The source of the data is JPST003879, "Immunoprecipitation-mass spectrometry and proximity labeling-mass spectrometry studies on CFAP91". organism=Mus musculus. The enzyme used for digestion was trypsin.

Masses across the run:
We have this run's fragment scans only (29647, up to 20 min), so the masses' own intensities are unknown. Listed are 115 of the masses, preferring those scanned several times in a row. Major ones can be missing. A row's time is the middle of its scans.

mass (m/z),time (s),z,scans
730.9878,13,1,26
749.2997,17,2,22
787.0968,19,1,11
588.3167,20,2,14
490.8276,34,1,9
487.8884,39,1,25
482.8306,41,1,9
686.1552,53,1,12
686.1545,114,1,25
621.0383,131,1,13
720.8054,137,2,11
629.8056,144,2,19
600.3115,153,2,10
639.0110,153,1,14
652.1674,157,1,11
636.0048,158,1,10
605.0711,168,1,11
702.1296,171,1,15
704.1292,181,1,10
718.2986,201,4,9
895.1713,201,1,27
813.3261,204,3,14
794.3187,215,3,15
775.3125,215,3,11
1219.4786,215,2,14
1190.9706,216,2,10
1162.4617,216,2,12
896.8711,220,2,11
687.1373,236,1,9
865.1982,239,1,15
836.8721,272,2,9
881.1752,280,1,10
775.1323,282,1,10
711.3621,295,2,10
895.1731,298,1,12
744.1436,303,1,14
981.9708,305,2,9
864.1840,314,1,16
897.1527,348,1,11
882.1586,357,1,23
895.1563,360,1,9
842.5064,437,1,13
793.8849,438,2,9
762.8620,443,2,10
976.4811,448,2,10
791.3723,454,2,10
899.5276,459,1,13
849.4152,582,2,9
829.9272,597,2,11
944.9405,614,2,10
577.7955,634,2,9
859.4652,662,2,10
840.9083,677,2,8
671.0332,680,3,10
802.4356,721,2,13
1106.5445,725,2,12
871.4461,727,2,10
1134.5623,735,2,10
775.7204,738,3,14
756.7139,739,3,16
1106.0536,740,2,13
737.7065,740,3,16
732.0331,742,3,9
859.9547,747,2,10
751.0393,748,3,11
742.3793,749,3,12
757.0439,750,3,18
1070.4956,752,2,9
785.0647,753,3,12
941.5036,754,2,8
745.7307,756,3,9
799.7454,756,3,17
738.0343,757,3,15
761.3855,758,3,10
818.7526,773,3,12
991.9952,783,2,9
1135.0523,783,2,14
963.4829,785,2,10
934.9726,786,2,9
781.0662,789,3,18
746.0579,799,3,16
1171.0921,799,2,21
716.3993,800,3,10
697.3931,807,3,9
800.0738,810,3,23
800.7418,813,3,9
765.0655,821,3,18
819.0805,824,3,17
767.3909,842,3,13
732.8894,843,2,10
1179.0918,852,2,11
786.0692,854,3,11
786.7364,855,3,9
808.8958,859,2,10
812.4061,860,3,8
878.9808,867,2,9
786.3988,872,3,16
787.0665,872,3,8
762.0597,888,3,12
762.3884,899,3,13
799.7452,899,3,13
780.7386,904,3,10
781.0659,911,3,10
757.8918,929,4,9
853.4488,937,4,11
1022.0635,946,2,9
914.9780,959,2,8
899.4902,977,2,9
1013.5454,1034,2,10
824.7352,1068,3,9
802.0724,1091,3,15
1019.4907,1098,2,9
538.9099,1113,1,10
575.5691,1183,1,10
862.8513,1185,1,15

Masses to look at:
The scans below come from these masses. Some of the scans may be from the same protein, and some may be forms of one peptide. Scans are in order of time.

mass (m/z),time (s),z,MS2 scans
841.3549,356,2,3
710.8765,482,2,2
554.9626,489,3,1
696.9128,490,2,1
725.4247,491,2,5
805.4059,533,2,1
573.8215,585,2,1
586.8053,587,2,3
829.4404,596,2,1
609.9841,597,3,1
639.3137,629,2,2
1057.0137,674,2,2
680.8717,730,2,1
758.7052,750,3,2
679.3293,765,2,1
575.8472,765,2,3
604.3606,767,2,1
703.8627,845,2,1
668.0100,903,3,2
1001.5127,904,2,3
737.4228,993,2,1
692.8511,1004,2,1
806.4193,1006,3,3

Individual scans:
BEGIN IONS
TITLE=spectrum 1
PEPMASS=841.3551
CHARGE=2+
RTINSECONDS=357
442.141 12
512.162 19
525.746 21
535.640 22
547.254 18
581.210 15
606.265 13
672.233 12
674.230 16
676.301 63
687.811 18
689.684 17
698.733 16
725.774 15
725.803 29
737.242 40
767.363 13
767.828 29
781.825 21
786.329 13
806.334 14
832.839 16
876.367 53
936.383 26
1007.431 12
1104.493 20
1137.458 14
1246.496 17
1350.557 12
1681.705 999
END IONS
Plausible peptides:
1) FPSSQEAEEASSC(cam)PR	strong, 90%
From: Tesmin (Tesmin, Q9WTJ6)
Peak labels: b5 at 547.25, y5 at 606.27, b6 at 676.30, y14^2 at 767.83, y7 at 806.33, p-17^2 at 832.84, b8 at 876.37, y11-17 at 1246.50, y12 at 1350.56, p at 1681.71

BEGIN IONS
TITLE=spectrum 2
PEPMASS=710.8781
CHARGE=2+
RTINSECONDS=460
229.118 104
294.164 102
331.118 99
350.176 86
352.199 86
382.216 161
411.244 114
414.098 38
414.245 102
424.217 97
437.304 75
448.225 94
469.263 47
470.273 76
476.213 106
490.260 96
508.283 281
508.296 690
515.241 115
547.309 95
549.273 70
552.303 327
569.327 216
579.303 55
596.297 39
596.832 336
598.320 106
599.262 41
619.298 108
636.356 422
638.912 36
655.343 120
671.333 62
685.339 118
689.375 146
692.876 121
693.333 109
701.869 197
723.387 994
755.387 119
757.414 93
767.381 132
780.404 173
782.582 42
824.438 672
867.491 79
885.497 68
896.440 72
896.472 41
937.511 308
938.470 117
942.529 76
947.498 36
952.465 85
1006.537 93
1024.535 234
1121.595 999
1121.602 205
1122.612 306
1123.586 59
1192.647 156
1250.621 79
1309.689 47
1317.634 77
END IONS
Plausible peptides:
1) LDAPSLTSQPVHR	very strong, 99%
From: Uncharacterized protein C3orf62 homolog (Q9D9C7)
Peak labels: b2 at 229.12, y2-18 at 294.16, y3 at 411.24, y8^2 at 469.26, y4 at 508.30, y10-18^2 at 552.30, b6-18 at 579.30, y11^2 at 596.83, y5 at 636.36, p-18^2 at 701.87, y6 at 723.39, b8-18 at 767.38, y7 at 824.44, b9-17 at 896.44, y8 at 937.51, y9-18 at 1006.54, y9 at 1024.54, y10 at 1121.60, y11 at 1192.65

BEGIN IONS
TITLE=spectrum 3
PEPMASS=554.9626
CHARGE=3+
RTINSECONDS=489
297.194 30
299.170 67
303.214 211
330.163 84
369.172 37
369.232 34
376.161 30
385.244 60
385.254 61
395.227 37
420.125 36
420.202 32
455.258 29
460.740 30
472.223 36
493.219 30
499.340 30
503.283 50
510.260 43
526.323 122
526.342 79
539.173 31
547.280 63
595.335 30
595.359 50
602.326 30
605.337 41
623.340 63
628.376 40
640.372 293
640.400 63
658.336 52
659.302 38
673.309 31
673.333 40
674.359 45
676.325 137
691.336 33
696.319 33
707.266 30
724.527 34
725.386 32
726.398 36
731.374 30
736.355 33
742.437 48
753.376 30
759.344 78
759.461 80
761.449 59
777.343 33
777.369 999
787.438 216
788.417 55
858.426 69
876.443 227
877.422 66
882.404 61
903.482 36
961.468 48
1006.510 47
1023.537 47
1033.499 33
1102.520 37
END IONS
Plausible peptides:
1) (cam)-KGVAINFVTEEDKR	moderate, 65%
From: Eukaryotic initiation factor 4A-II (Eif4a2, P10630), if the peptide is right
Peak labels: internal-AIN at 299.17, y2 at 303.21, internal-VTE at 330.16, b5 at 526.34, y4 at 547.28, b6-17 at 623.34, b6 at 640.37, y5-17 at 659.30, y5 at 676.33, y6 at 777.37, b7 at 787.44, y7-18 at 858.43, y7 at 876.44

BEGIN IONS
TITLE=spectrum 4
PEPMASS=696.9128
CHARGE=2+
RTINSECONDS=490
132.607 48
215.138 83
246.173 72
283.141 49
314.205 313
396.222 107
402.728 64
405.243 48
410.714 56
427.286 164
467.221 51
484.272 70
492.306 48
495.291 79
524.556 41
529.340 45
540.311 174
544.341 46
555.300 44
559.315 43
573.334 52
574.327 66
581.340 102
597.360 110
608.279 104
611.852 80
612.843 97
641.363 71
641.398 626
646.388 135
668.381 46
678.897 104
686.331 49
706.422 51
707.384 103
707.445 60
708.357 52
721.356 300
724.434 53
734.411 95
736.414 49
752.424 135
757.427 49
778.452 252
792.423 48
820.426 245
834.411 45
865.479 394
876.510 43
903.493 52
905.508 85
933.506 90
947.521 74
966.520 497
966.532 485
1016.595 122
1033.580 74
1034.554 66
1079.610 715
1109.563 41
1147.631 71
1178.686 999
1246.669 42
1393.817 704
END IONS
Plausible peptides:
1) TIVITSHPGQIVK	very strong, 99%
From: DnaJ homolog subfamily A member 1 (Dnaja1, P63037)
Peak labels: b2 at 215.14, internal-PGQ at 283.14, b3 at 314.21, internal-PGQI at 396.22, b4 at 427.29, internal-PGQIV at 495.29, y10^2 at 540.31, y5 at 544.34, b11^2 at 574.33, y11-17^2 at 581.34, b6-18 at 597.36, y6 at 641.40, y12^2 at 646.39, a7 at 724.43, b7-18 at 734.41, b7 at 752.42, y7 at 778.45, y8 at 865.48, y9 at 966.53, b10 at 1034.55, y10 at 1079.61, b11 at 1147.63, y11 at 1178.69

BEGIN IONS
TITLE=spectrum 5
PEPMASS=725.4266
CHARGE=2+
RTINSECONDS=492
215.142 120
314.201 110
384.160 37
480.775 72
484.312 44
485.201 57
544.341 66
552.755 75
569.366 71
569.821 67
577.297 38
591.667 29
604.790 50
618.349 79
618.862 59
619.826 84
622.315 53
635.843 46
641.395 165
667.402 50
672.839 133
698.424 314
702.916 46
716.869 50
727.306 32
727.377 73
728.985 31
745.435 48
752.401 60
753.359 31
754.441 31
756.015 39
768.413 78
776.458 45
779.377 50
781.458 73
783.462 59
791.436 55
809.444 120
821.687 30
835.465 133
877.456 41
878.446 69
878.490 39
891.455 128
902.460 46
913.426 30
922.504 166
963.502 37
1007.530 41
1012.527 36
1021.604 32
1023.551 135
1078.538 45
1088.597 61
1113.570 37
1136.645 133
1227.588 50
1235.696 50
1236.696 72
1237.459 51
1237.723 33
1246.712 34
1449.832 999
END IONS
Relative to scan 4, the neutral mass is about 57.03 Da heavier. Shared peaks include that scan's b2, b3, y5 and y6. Shifted by that mass: scan 4's b7 to 809.44, y7 to 835.47, y8 to 922.50, y9 to 1023.55, y10 to 1136.65.
Plausible peptides:
1) TIVITSH(cam)PGQIVK	moderate, 75%
From: DnaJ homolog subfamily A member 1 (Dnaja1, P63037), if the peptide is right
Peak labels: b2 at 215.14, b3 at 314.20, y5 at 544.34, y11^2 at 618.35, y6 at 641.40, b7-18 at 791.44, b7 at 809.44, y7 at 835.47, y8 at 922.50, b9 at 963.50, y9 at 1023.55, y10 at 1136.65, y11 at 1235.70, y11+i at 1236.70, p at 1449.83

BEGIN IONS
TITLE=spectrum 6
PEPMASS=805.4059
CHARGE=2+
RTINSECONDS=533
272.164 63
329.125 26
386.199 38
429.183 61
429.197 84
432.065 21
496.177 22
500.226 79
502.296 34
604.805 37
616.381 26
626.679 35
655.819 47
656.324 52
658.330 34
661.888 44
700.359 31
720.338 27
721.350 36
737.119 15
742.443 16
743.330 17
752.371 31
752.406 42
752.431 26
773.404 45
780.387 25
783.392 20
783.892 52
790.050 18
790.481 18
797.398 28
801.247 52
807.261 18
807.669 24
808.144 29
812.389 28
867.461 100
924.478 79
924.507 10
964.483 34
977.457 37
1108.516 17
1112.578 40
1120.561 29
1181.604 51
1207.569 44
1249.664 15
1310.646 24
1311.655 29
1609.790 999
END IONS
Plausible peptides:
1) (cam)-LEEAWGDHLVQQK	strong, 90%
From: Intraflagellar transport protein 172 homolog (Ift172, Q6VH22)
Peak labels: a2 at 272.16, y3-17 at 386.20, b3 at 429.20, b4 at 500.23, y4 at 502.30, y11^2 at 655.82, y11^2+i at 656.32, y12^2 at 720.34, b6 at 743.33, y6 at 752.43, y7 at 867.46, y8 at 924.48, b9 at 1108.52, y10 at 1181.60, b10 at 1207.57, y11 at 1310.65, y11+i at 1311.66, p at 1609.79

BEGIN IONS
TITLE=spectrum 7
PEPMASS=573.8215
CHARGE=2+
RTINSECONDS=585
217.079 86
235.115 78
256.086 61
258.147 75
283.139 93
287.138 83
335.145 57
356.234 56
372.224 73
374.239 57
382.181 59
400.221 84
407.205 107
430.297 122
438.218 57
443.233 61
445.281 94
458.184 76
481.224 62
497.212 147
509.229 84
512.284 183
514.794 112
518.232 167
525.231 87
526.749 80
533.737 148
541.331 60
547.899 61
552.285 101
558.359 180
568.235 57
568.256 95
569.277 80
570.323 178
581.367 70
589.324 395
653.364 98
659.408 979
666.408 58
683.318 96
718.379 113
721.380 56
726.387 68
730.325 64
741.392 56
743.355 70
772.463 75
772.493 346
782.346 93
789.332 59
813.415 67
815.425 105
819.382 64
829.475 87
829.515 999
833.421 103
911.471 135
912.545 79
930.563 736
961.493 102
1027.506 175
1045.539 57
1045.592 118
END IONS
Plausible peptides:
1) TDTGLTQGLLK	very strong, 99%
From: Ropporin-1-like protein (Ropn1l, Q9EQ00)
Peak labels: b2 at 217.08, internal-GLTQ at 400.22, y4 at 430.30, y5-17 at 541.33, y5 at 558.36, y6 at 659.41, y7 at 772.49, y8 at 829.52, y9-18 at 912.55, y9 at 930.56, y10 at 1045.59

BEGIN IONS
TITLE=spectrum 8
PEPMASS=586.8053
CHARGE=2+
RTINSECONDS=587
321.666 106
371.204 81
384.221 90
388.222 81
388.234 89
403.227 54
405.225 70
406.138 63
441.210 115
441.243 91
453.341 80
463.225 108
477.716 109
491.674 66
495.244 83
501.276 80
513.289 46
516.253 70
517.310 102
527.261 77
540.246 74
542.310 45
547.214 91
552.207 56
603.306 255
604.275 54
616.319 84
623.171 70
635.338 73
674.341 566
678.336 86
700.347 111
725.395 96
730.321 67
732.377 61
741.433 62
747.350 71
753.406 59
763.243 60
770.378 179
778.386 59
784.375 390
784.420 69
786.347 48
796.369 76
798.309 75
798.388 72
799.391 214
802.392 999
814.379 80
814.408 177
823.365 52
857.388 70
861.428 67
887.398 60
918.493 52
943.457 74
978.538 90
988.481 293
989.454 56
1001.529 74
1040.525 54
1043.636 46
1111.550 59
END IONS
Plausible peptides:
1) ALWQAAEVER	very strong, 99%
From: Coiled-coil domain-containing protein 13 (Ccdc13, D3YV10)
Peak labels: b3 at 371.20, y3 at 403.23, y5 at 603.31, y6 at 674.34, b7 at 770.38, y7 at 802.39, y8 at 988.48

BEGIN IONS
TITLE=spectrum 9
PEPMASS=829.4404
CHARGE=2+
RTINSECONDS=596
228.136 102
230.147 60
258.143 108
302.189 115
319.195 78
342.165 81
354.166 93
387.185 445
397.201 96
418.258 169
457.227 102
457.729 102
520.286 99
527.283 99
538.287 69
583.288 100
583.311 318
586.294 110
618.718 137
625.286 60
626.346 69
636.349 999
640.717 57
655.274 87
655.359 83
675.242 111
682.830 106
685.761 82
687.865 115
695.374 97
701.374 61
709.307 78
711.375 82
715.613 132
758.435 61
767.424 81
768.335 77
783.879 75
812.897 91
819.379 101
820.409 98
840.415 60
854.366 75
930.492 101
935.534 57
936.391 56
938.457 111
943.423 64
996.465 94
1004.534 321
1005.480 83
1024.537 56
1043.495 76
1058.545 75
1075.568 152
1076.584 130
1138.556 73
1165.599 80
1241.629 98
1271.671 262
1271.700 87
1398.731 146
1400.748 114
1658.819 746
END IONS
Plausible peptides:
1) (cam)-SLEPVAGQLSNSVATK	weak, 40%
From: Enhancer of mRNA-decapping protein 4 (Edc4, Q3UJB9), if the peptide is right
Peak labels: a2 at 230.15, b2 at 258.14, y3 at 319.20, b3 at 387.19, y4 at 418.26, y11^2 at 538.29, b5 at 583.31, y13^2 at 636.35, b7 at 711.38, y9-17 at 930.49, y10 at 1004.53, y11-17 at 1058.55, y11 at 1075.57, y13 at 1271.70, y14 at 1400.75

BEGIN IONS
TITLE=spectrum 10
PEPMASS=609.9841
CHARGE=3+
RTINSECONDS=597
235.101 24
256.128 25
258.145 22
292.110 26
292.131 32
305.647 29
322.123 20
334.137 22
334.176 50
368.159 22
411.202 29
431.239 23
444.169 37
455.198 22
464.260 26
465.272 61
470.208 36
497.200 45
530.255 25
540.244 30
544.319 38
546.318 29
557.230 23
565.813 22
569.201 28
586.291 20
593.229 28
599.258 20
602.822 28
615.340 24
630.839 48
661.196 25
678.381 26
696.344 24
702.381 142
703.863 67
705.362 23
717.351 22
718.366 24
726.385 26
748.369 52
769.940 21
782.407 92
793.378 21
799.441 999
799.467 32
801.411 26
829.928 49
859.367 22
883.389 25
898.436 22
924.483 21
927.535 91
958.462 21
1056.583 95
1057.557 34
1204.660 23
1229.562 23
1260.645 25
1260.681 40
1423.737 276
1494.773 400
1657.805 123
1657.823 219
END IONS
Plausible peptides:
1) GIYAYGFEKPSAIQQR	very strong, 99%
From: Eukaryotic initiation factor 4A-II (Eif4a2, P10630) (or a close relative)
Peak labels: internal-PSA at 256.13, internal-EK at 258.15, internal-AYG at 292.13, internal-GFE at 334.14, b3 at 334.18, internal-YGF at 368.16, y3 at 431.24, internal-YGFE at 497.20, y4 at 544.32, y11^2 at 630.84, y6 at 702.38, y12-17^2 at 703.86, y7-17 at 782.41, y7 at 799.44, b8-18 at 883.39, y8 at 927.54, y9 at 1056.58, y11 at 1260.68, y12 at 1423.74, y13 at 1494.77, y14 at 1657.82

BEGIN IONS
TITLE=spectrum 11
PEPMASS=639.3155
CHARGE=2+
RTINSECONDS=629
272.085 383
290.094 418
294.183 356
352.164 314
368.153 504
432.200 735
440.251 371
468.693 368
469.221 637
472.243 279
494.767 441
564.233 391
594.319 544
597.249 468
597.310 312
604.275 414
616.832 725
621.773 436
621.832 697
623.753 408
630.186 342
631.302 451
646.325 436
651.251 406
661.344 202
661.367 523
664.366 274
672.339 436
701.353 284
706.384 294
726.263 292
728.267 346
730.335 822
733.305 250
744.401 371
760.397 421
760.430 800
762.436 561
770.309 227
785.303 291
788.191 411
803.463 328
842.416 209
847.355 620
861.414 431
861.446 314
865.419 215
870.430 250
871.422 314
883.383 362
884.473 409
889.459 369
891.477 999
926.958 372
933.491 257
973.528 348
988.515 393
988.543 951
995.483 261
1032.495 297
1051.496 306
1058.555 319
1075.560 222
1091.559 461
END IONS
Plausible peptides:
1) DSSPMVIC(cam)QLK	very strong, 99%
From: Tesmin (Tesmin, Q9WTJ6)
Peak labels: b3-18 at 272.09, b3 at 290.09, y8^2 at 494.77, y5 at 661.37, b7 at 730.34, y6 at 760.43, y7 at 891.48, y8 at 988.54, y9-17 at 1058.56, y9 at 1075.56

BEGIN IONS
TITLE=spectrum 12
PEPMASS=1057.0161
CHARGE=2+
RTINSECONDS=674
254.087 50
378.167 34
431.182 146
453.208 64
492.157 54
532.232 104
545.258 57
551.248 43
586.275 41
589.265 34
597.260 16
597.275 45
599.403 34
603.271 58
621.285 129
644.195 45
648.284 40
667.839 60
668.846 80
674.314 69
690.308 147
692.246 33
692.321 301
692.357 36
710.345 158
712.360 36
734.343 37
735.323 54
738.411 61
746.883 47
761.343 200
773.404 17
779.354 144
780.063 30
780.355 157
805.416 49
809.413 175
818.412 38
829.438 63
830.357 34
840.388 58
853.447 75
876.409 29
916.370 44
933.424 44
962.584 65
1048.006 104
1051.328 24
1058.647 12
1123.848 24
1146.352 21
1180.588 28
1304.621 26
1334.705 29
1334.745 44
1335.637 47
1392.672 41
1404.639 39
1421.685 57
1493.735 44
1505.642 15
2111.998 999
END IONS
Plausible peptides:
1) EFTTAAASPGGQSVVLGSYDR	very strong, 99%
From: Intraflagellar transport protein 172 homolog (Ift172, Q6VH22)
Peak labels: b3 at 378.17, y3 at 453.21, b5-18 at 532.23, y5 at 597.26, b6-18 at 603.27, b6 at 621.29, y13^2 at 667.84, b7-18 at 674.31, b7 at 692.32, y6 at 710.35, b8-18 at 761.34, b8 at 779.35, y7 at 809.41, b9 at 876.41, b10 at 933.42, p-18^2 at 1048.01, y11 at 1180.59, b14 at 1304.62, y14 at 1421.69

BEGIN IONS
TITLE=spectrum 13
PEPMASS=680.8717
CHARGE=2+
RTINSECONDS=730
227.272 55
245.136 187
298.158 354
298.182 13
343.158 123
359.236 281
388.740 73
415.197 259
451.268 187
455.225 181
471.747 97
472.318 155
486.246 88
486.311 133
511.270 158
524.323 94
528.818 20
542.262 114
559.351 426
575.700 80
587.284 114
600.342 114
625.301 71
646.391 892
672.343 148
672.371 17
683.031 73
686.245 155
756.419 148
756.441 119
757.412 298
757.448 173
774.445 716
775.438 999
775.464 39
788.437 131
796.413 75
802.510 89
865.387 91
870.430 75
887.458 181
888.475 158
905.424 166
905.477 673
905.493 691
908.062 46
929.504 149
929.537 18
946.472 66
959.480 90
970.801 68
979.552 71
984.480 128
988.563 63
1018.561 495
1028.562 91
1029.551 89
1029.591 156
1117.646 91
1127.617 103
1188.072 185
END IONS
Plausible peptides:
1) ENVLMQSSILAR	strong, 90%
From: Uncharacterized protein C3orf62 homolog (Q9D9C7)
Peak labels: b3 at 343.16, y3 at 359.24, y4 at 472.32, y5 at 559.35, b5 at 587.28, y6 at 646.39, p-17^2 at 672.34, y7-18 at 756.44, y7-17 at 757.41, y7 at 774.45, y8-18 at 887.46, y8-17 at 888.48, y8 at 905.49, b9-18 at 984.48, y9 at 1018.56, y10 at 1117.65

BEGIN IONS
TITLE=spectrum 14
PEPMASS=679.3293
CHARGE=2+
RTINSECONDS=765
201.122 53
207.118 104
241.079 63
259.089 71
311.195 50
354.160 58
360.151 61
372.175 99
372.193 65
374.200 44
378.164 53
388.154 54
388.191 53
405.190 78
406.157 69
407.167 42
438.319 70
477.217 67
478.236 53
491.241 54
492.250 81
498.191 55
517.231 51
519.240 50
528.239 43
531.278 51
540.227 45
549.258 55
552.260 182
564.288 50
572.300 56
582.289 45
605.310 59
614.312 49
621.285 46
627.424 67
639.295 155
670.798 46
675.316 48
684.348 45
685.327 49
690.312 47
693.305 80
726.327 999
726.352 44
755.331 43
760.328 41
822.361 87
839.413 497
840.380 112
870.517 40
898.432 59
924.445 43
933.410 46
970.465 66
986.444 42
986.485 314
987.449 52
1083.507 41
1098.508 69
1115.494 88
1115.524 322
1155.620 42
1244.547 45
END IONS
Plausible peptides:
1) IEEFLSSFEEK	very strong, 99%
From: Nardilysin (Nrdc, Q8BHG1)
Peak labels: internal-LS at 201.12, internal-EE-18 at 241.08, internal-EE at 259.09, b3-18 at 354.16, b3 at 372.18, y3 at 405.19, internal-EEF at 406.16, b4 at 519.24, y9-18^2 at 549.26, y4 at 552.26, b5-18 at 614.31, y5-18 at 621.29, y5 at 639.30, y6 at 726.33, y7 at 839.41, y8 at 986.49, y9-17 at 1098.51, y9 at 1115.52, y10 at 1244.55

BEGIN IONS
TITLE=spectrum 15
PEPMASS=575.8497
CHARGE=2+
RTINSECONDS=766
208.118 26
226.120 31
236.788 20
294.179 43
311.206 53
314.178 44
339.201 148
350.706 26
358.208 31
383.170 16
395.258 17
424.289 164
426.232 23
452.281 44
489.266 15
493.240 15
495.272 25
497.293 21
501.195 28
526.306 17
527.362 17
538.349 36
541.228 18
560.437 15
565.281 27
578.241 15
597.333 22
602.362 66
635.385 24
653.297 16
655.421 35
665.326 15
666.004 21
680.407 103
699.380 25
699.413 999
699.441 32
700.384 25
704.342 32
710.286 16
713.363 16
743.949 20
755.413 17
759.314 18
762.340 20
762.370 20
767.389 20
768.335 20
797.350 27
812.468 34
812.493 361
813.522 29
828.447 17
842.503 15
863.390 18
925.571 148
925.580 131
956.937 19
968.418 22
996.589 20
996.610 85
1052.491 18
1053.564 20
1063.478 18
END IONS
Plausible peptides:
1) GPALLPLSAGVR	strong, 90%
From: Tesmin (Tesmin, Q9WTJ6)
Peak labels: b3 at 226.12, a4 at 311.21, y3-17 at 314.18, b4 at 339.20, a5 at 424.29, internal-PLSAG at 426.23, b5 at 452.28, y6 at 602.36, y7 at 699.41, y8 at 812.49, y9 at 925.58, y10 at 996.61

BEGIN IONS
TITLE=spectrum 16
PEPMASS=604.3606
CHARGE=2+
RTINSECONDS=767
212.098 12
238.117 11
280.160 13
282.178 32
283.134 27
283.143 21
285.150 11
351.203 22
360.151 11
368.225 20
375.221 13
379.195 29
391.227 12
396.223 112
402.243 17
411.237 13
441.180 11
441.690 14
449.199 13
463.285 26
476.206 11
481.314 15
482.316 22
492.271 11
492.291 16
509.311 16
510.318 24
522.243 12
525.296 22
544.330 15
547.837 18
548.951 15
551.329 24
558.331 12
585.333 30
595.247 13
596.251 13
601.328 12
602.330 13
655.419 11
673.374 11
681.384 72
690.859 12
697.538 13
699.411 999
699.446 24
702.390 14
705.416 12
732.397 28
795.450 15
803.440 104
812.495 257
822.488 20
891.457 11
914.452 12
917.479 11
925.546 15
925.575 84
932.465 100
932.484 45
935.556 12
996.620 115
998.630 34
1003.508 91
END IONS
Plausible peptides:
1) (cam)-GPALLPLSAGVR	very weak, 35%
From: Tesmin (Tesmin, Q9WTJ6), if the peptide is right
Peak labels: internal-PAL at 282.18, b3 at 283.14, a4 at 368.23, b4 at 396.22, y4 at 402.24, a5 at 481.31, b5 at 509.31, y6-17 at 585.33, y7 at 699.41, y8 at 812.50, y9 at 925.58, y10 at 996.62

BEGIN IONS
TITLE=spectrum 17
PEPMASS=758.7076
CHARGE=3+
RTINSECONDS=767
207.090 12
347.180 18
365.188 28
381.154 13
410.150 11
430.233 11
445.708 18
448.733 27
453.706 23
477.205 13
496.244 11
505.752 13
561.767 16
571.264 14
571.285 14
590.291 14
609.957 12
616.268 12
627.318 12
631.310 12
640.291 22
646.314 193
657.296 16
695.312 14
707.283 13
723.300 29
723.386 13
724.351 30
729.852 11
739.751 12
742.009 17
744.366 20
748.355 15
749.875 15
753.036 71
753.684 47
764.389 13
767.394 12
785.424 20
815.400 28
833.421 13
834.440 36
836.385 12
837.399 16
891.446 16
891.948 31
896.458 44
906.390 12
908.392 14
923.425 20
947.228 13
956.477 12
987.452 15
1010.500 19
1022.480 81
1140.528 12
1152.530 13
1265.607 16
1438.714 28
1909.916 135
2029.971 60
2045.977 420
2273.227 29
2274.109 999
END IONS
Plausible peptides:
1) NLHEDNLSVIENHLGDLEGR	weak, 40%
Peak labels: b3-18 at 347.18, b3 at 365.19, y8^2 at 448.73, b8-17^2 at 453.71, b4-17 at 477.21, y9^2 at 505.75, y10-17^2 at 561.77, y5-18 at 571.29, y6 at 646.31, a6 at 695.31, b6 at 723.30, p-17^3 at 753.04, y14-18^2 at 767.39, y15^2 at 833.42, b7 at 836.39, y8 at 896.46, b8-17 at 906.39, b8 at 923.43, y9 at 1010.50, b9 at 1022.48, y13 at 1438.71, y17 at 1909.92, y18-17 at 2029.97, p at 2274.11

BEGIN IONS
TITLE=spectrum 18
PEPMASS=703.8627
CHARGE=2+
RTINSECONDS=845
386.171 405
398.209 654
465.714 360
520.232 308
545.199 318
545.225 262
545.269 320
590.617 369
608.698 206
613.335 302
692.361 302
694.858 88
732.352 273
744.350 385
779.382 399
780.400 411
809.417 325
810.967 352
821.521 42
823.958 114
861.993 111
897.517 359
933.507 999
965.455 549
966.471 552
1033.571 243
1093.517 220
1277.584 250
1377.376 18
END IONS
Plausible peptides:
1) LSIQWSFFHNK	very strong, 99%
From: V-set and immunoglobulin domain-containing protein 1 (Vsig1, Q9D2J4)
Peak labels: y3 at 398.21, y5 at 692.36, p-18^2 at 694.86, y6 at 779.38, y7 at 965.46, y8 at 1093.52

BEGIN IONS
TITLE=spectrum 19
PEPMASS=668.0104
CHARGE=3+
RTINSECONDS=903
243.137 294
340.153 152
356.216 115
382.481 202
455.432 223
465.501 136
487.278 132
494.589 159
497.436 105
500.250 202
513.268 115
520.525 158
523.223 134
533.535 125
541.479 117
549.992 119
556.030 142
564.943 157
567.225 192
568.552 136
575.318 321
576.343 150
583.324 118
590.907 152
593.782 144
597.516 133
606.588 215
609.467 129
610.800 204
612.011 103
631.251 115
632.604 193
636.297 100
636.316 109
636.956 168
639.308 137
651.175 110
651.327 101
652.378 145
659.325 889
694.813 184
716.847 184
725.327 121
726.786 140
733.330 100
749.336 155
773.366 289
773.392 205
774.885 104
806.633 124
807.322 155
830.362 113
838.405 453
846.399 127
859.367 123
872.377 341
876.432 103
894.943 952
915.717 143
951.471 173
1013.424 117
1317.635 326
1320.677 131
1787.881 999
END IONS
Plausible peptides:
1) TILELDPC(cam)EDKIEWIK	strong, 90%
From: Ropporin-1-like protein (Ropn1l, Q9EQ00)
Peak labels: internal-ILE at 356.22, y4 at 575.32, y9^2 at 610.80, y10^2 at 659.33, y11^2 at 716.85, y12^2 at 773.39, y10 at 1317.64, y14 at 1787.88

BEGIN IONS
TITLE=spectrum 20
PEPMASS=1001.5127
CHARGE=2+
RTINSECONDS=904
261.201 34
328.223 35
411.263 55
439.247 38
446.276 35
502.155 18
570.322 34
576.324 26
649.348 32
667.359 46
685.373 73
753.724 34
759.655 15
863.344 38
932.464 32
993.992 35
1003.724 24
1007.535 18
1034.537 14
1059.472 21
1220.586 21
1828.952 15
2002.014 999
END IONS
Plausible peptides:
1) TILELDPC(cam)EDKIEWIK	strong, 90%
From: Ropporin-1-like protein (Ropn1l, Q9EQ00)
Peak labels: b3 at 328.22, b4-18 at 439.25, y3 at 446.28, b6-18 at 667.36, b6 at 685.37, y9 at 1220.59, p at 2002.01

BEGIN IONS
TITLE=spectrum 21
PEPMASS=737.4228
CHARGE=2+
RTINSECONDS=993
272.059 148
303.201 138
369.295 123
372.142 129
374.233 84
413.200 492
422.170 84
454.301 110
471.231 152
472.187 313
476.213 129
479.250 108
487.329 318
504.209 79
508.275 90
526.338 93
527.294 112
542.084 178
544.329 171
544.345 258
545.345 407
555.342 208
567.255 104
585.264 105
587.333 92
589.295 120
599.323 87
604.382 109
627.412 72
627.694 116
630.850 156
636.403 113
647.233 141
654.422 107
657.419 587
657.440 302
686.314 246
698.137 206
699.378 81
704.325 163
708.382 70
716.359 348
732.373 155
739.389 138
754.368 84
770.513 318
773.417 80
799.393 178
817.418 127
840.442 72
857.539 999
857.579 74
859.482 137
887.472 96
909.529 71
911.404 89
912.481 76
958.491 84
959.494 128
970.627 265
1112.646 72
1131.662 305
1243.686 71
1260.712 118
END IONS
Plausible peptides:
1) TIEC(cam)ISLIGLAVGK	very strong, 99%
From: Importin-5 (Ipo5, Q8BKC5)
Peak labels: y3 at 303.20, y4 at 374.23, a4 at 476.21, y5 at 487.33, b4 at 504.21, y6 at 544.35, y7 at 657.42, b6-18 at 686.31, b6 at 704.33, y8 at 770.51, b7-18 at 799.39, b7 at 817.42, y9 at 857.54, b8-18 at 912.48, y10 at 970.63, y11-18 at 1112.65

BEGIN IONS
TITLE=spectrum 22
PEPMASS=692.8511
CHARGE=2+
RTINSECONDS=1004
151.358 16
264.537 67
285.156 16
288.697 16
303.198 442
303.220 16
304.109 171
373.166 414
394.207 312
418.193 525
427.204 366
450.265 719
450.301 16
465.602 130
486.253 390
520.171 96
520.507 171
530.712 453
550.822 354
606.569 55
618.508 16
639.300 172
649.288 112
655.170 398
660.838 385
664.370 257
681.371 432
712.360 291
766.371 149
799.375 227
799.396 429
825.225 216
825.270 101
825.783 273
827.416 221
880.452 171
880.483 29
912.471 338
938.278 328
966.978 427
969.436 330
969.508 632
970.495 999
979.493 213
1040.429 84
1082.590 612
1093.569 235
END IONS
Plausible peptides:
1) NGMIGLSDFFVGK	very strong, 99%
From: Ropporin-1-like protein (Ropn1l, Q9EQ00)
Peak labels: y3 at 303.20, internal-GLSD at 373.17, internal-FFV at 394.21, y4 at 450.27, y6 at 712.36, y7 at 799.40, y8 at 912.47, y9 at 969.51, y10 at 1082.59

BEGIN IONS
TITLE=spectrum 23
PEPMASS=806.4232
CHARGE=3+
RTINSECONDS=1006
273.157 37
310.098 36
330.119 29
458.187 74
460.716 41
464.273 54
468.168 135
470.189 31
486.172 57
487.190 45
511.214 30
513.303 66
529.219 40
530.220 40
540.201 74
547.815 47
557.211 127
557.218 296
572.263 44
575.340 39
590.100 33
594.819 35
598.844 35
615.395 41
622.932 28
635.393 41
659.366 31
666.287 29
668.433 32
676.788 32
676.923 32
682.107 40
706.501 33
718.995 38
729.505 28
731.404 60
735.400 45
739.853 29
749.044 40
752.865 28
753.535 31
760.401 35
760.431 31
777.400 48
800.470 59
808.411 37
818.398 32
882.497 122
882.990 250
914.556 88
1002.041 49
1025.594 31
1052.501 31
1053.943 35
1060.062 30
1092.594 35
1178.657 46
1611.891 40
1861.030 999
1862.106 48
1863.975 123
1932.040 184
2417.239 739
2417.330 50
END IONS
Plausible peptides:
1) SPDDAAPPPAYSVHVLSSLLPGAR	strong, 90%
From: Tesmin (Tesmin, Q9WTJ6)
Peak labels: b5-18 at 468.17, internal-PDDAA at 470.19, b6 at 557.22, y11^2 at 575.34, b15^2 at 752.87, y8 at 800.47, y17^2 at 882.50, y20^2 at 1002.04, y18 at 1861.03, y19 at 1932.04, p at 2417.24

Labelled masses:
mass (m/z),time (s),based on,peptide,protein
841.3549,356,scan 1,FPSSQEAEEASSC(cam)PR,Tesmin
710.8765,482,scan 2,LDAPSLTSQPVHR,Uncharacterized protein C3orf62 homolog (Q9D9C7)
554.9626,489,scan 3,(cam)-KGVAINFVTEEDKR (uncertain),"Eif4a2, if the peptide is right"
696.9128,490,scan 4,TIVITSHPGQIVK,Dnaja1
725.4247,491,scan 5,TIVITSH(cam)PGQIVK (uncertain),"Dnaja1, if the peptide is right"
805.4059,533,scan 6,(cam)-LEEAWGDHLVQQK,Ift172
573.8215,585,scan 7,TDTGLTQGLLK,Ropn1l
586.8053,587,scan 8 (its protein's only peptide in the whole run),ALWQAAEVER,Ccdc13 (rests on one peptide)
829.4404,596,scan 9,(cam)-SLEPVAGQLSNSVATK (only a guess),"Edc4, if the peptide is right"
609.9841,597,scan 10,GIYAYGFEKPSAIQQR,Eif4a2 (or a close relative)
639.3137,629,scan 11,DSSPMVIC(cam)QLK,Tesmin
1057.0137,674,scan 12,EFTTAAASPGGQSVVLGSYDR,Ift172
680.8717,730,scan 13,ENVLMQSSILAR,Uncharacterized protein C3orf62 homolog (Q9D9C7)
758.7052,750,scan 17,NLHEDNLSVIENHLGDLEGR (only a guess),-
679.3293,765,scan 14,IEEFLSSFEEK,Nrdc
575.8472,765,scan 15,GPALLPLSAGVR,Tesmin
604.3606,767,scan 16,(cam)-GPALLPLSAGVR (only a guess),"Tesmin, if the peptide is right"
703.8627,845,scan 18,LSIQWSFFHNK,Vsig1
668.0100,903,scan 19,TILELDPC(cam)EDKIEWIK,Ropn1l
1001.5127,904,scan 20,TILELDPC(cam)EDKIEWIK,Ropn1l
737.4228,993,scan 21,TIEC(cam)ISLIGLAVGK,Ipo5
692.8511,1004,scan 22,NGMIGLSDFFVGK,Ropn1l
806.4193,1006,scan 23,SPDDAAPPPAYSVHVLSSLLPGAR,Tesmin

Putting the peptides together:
- Scans 1, 11, 15 and 23: 4 peptides of Tesmin (Tesmin, Q9WTJ6). These scans cover residues 90-125, 160-174 and 177-187 of its 475 residues. Scan 16 may belong here too.
- Scans 2 and 13: 2 peptides of Uncharacterized protein C3orf62 homolog (Q9D9C7). These scans cover residues 35-47 and 103-114 of its 252 residues.
- Scans 6 and 12: 2 peptides of Intraflagellar transport protein 172 homolog (Ift172, Q6VH22). These scans cover residues 242-262 and 856-868 of its 1749 residues.
- Scans 7, 19, 20 and 22: 3 peptides of Ropporin-1-like protein (Ropn1l, Q9EQ00). These scans cover residues 70-80, 113-128 and 203-215 of its 218 residues.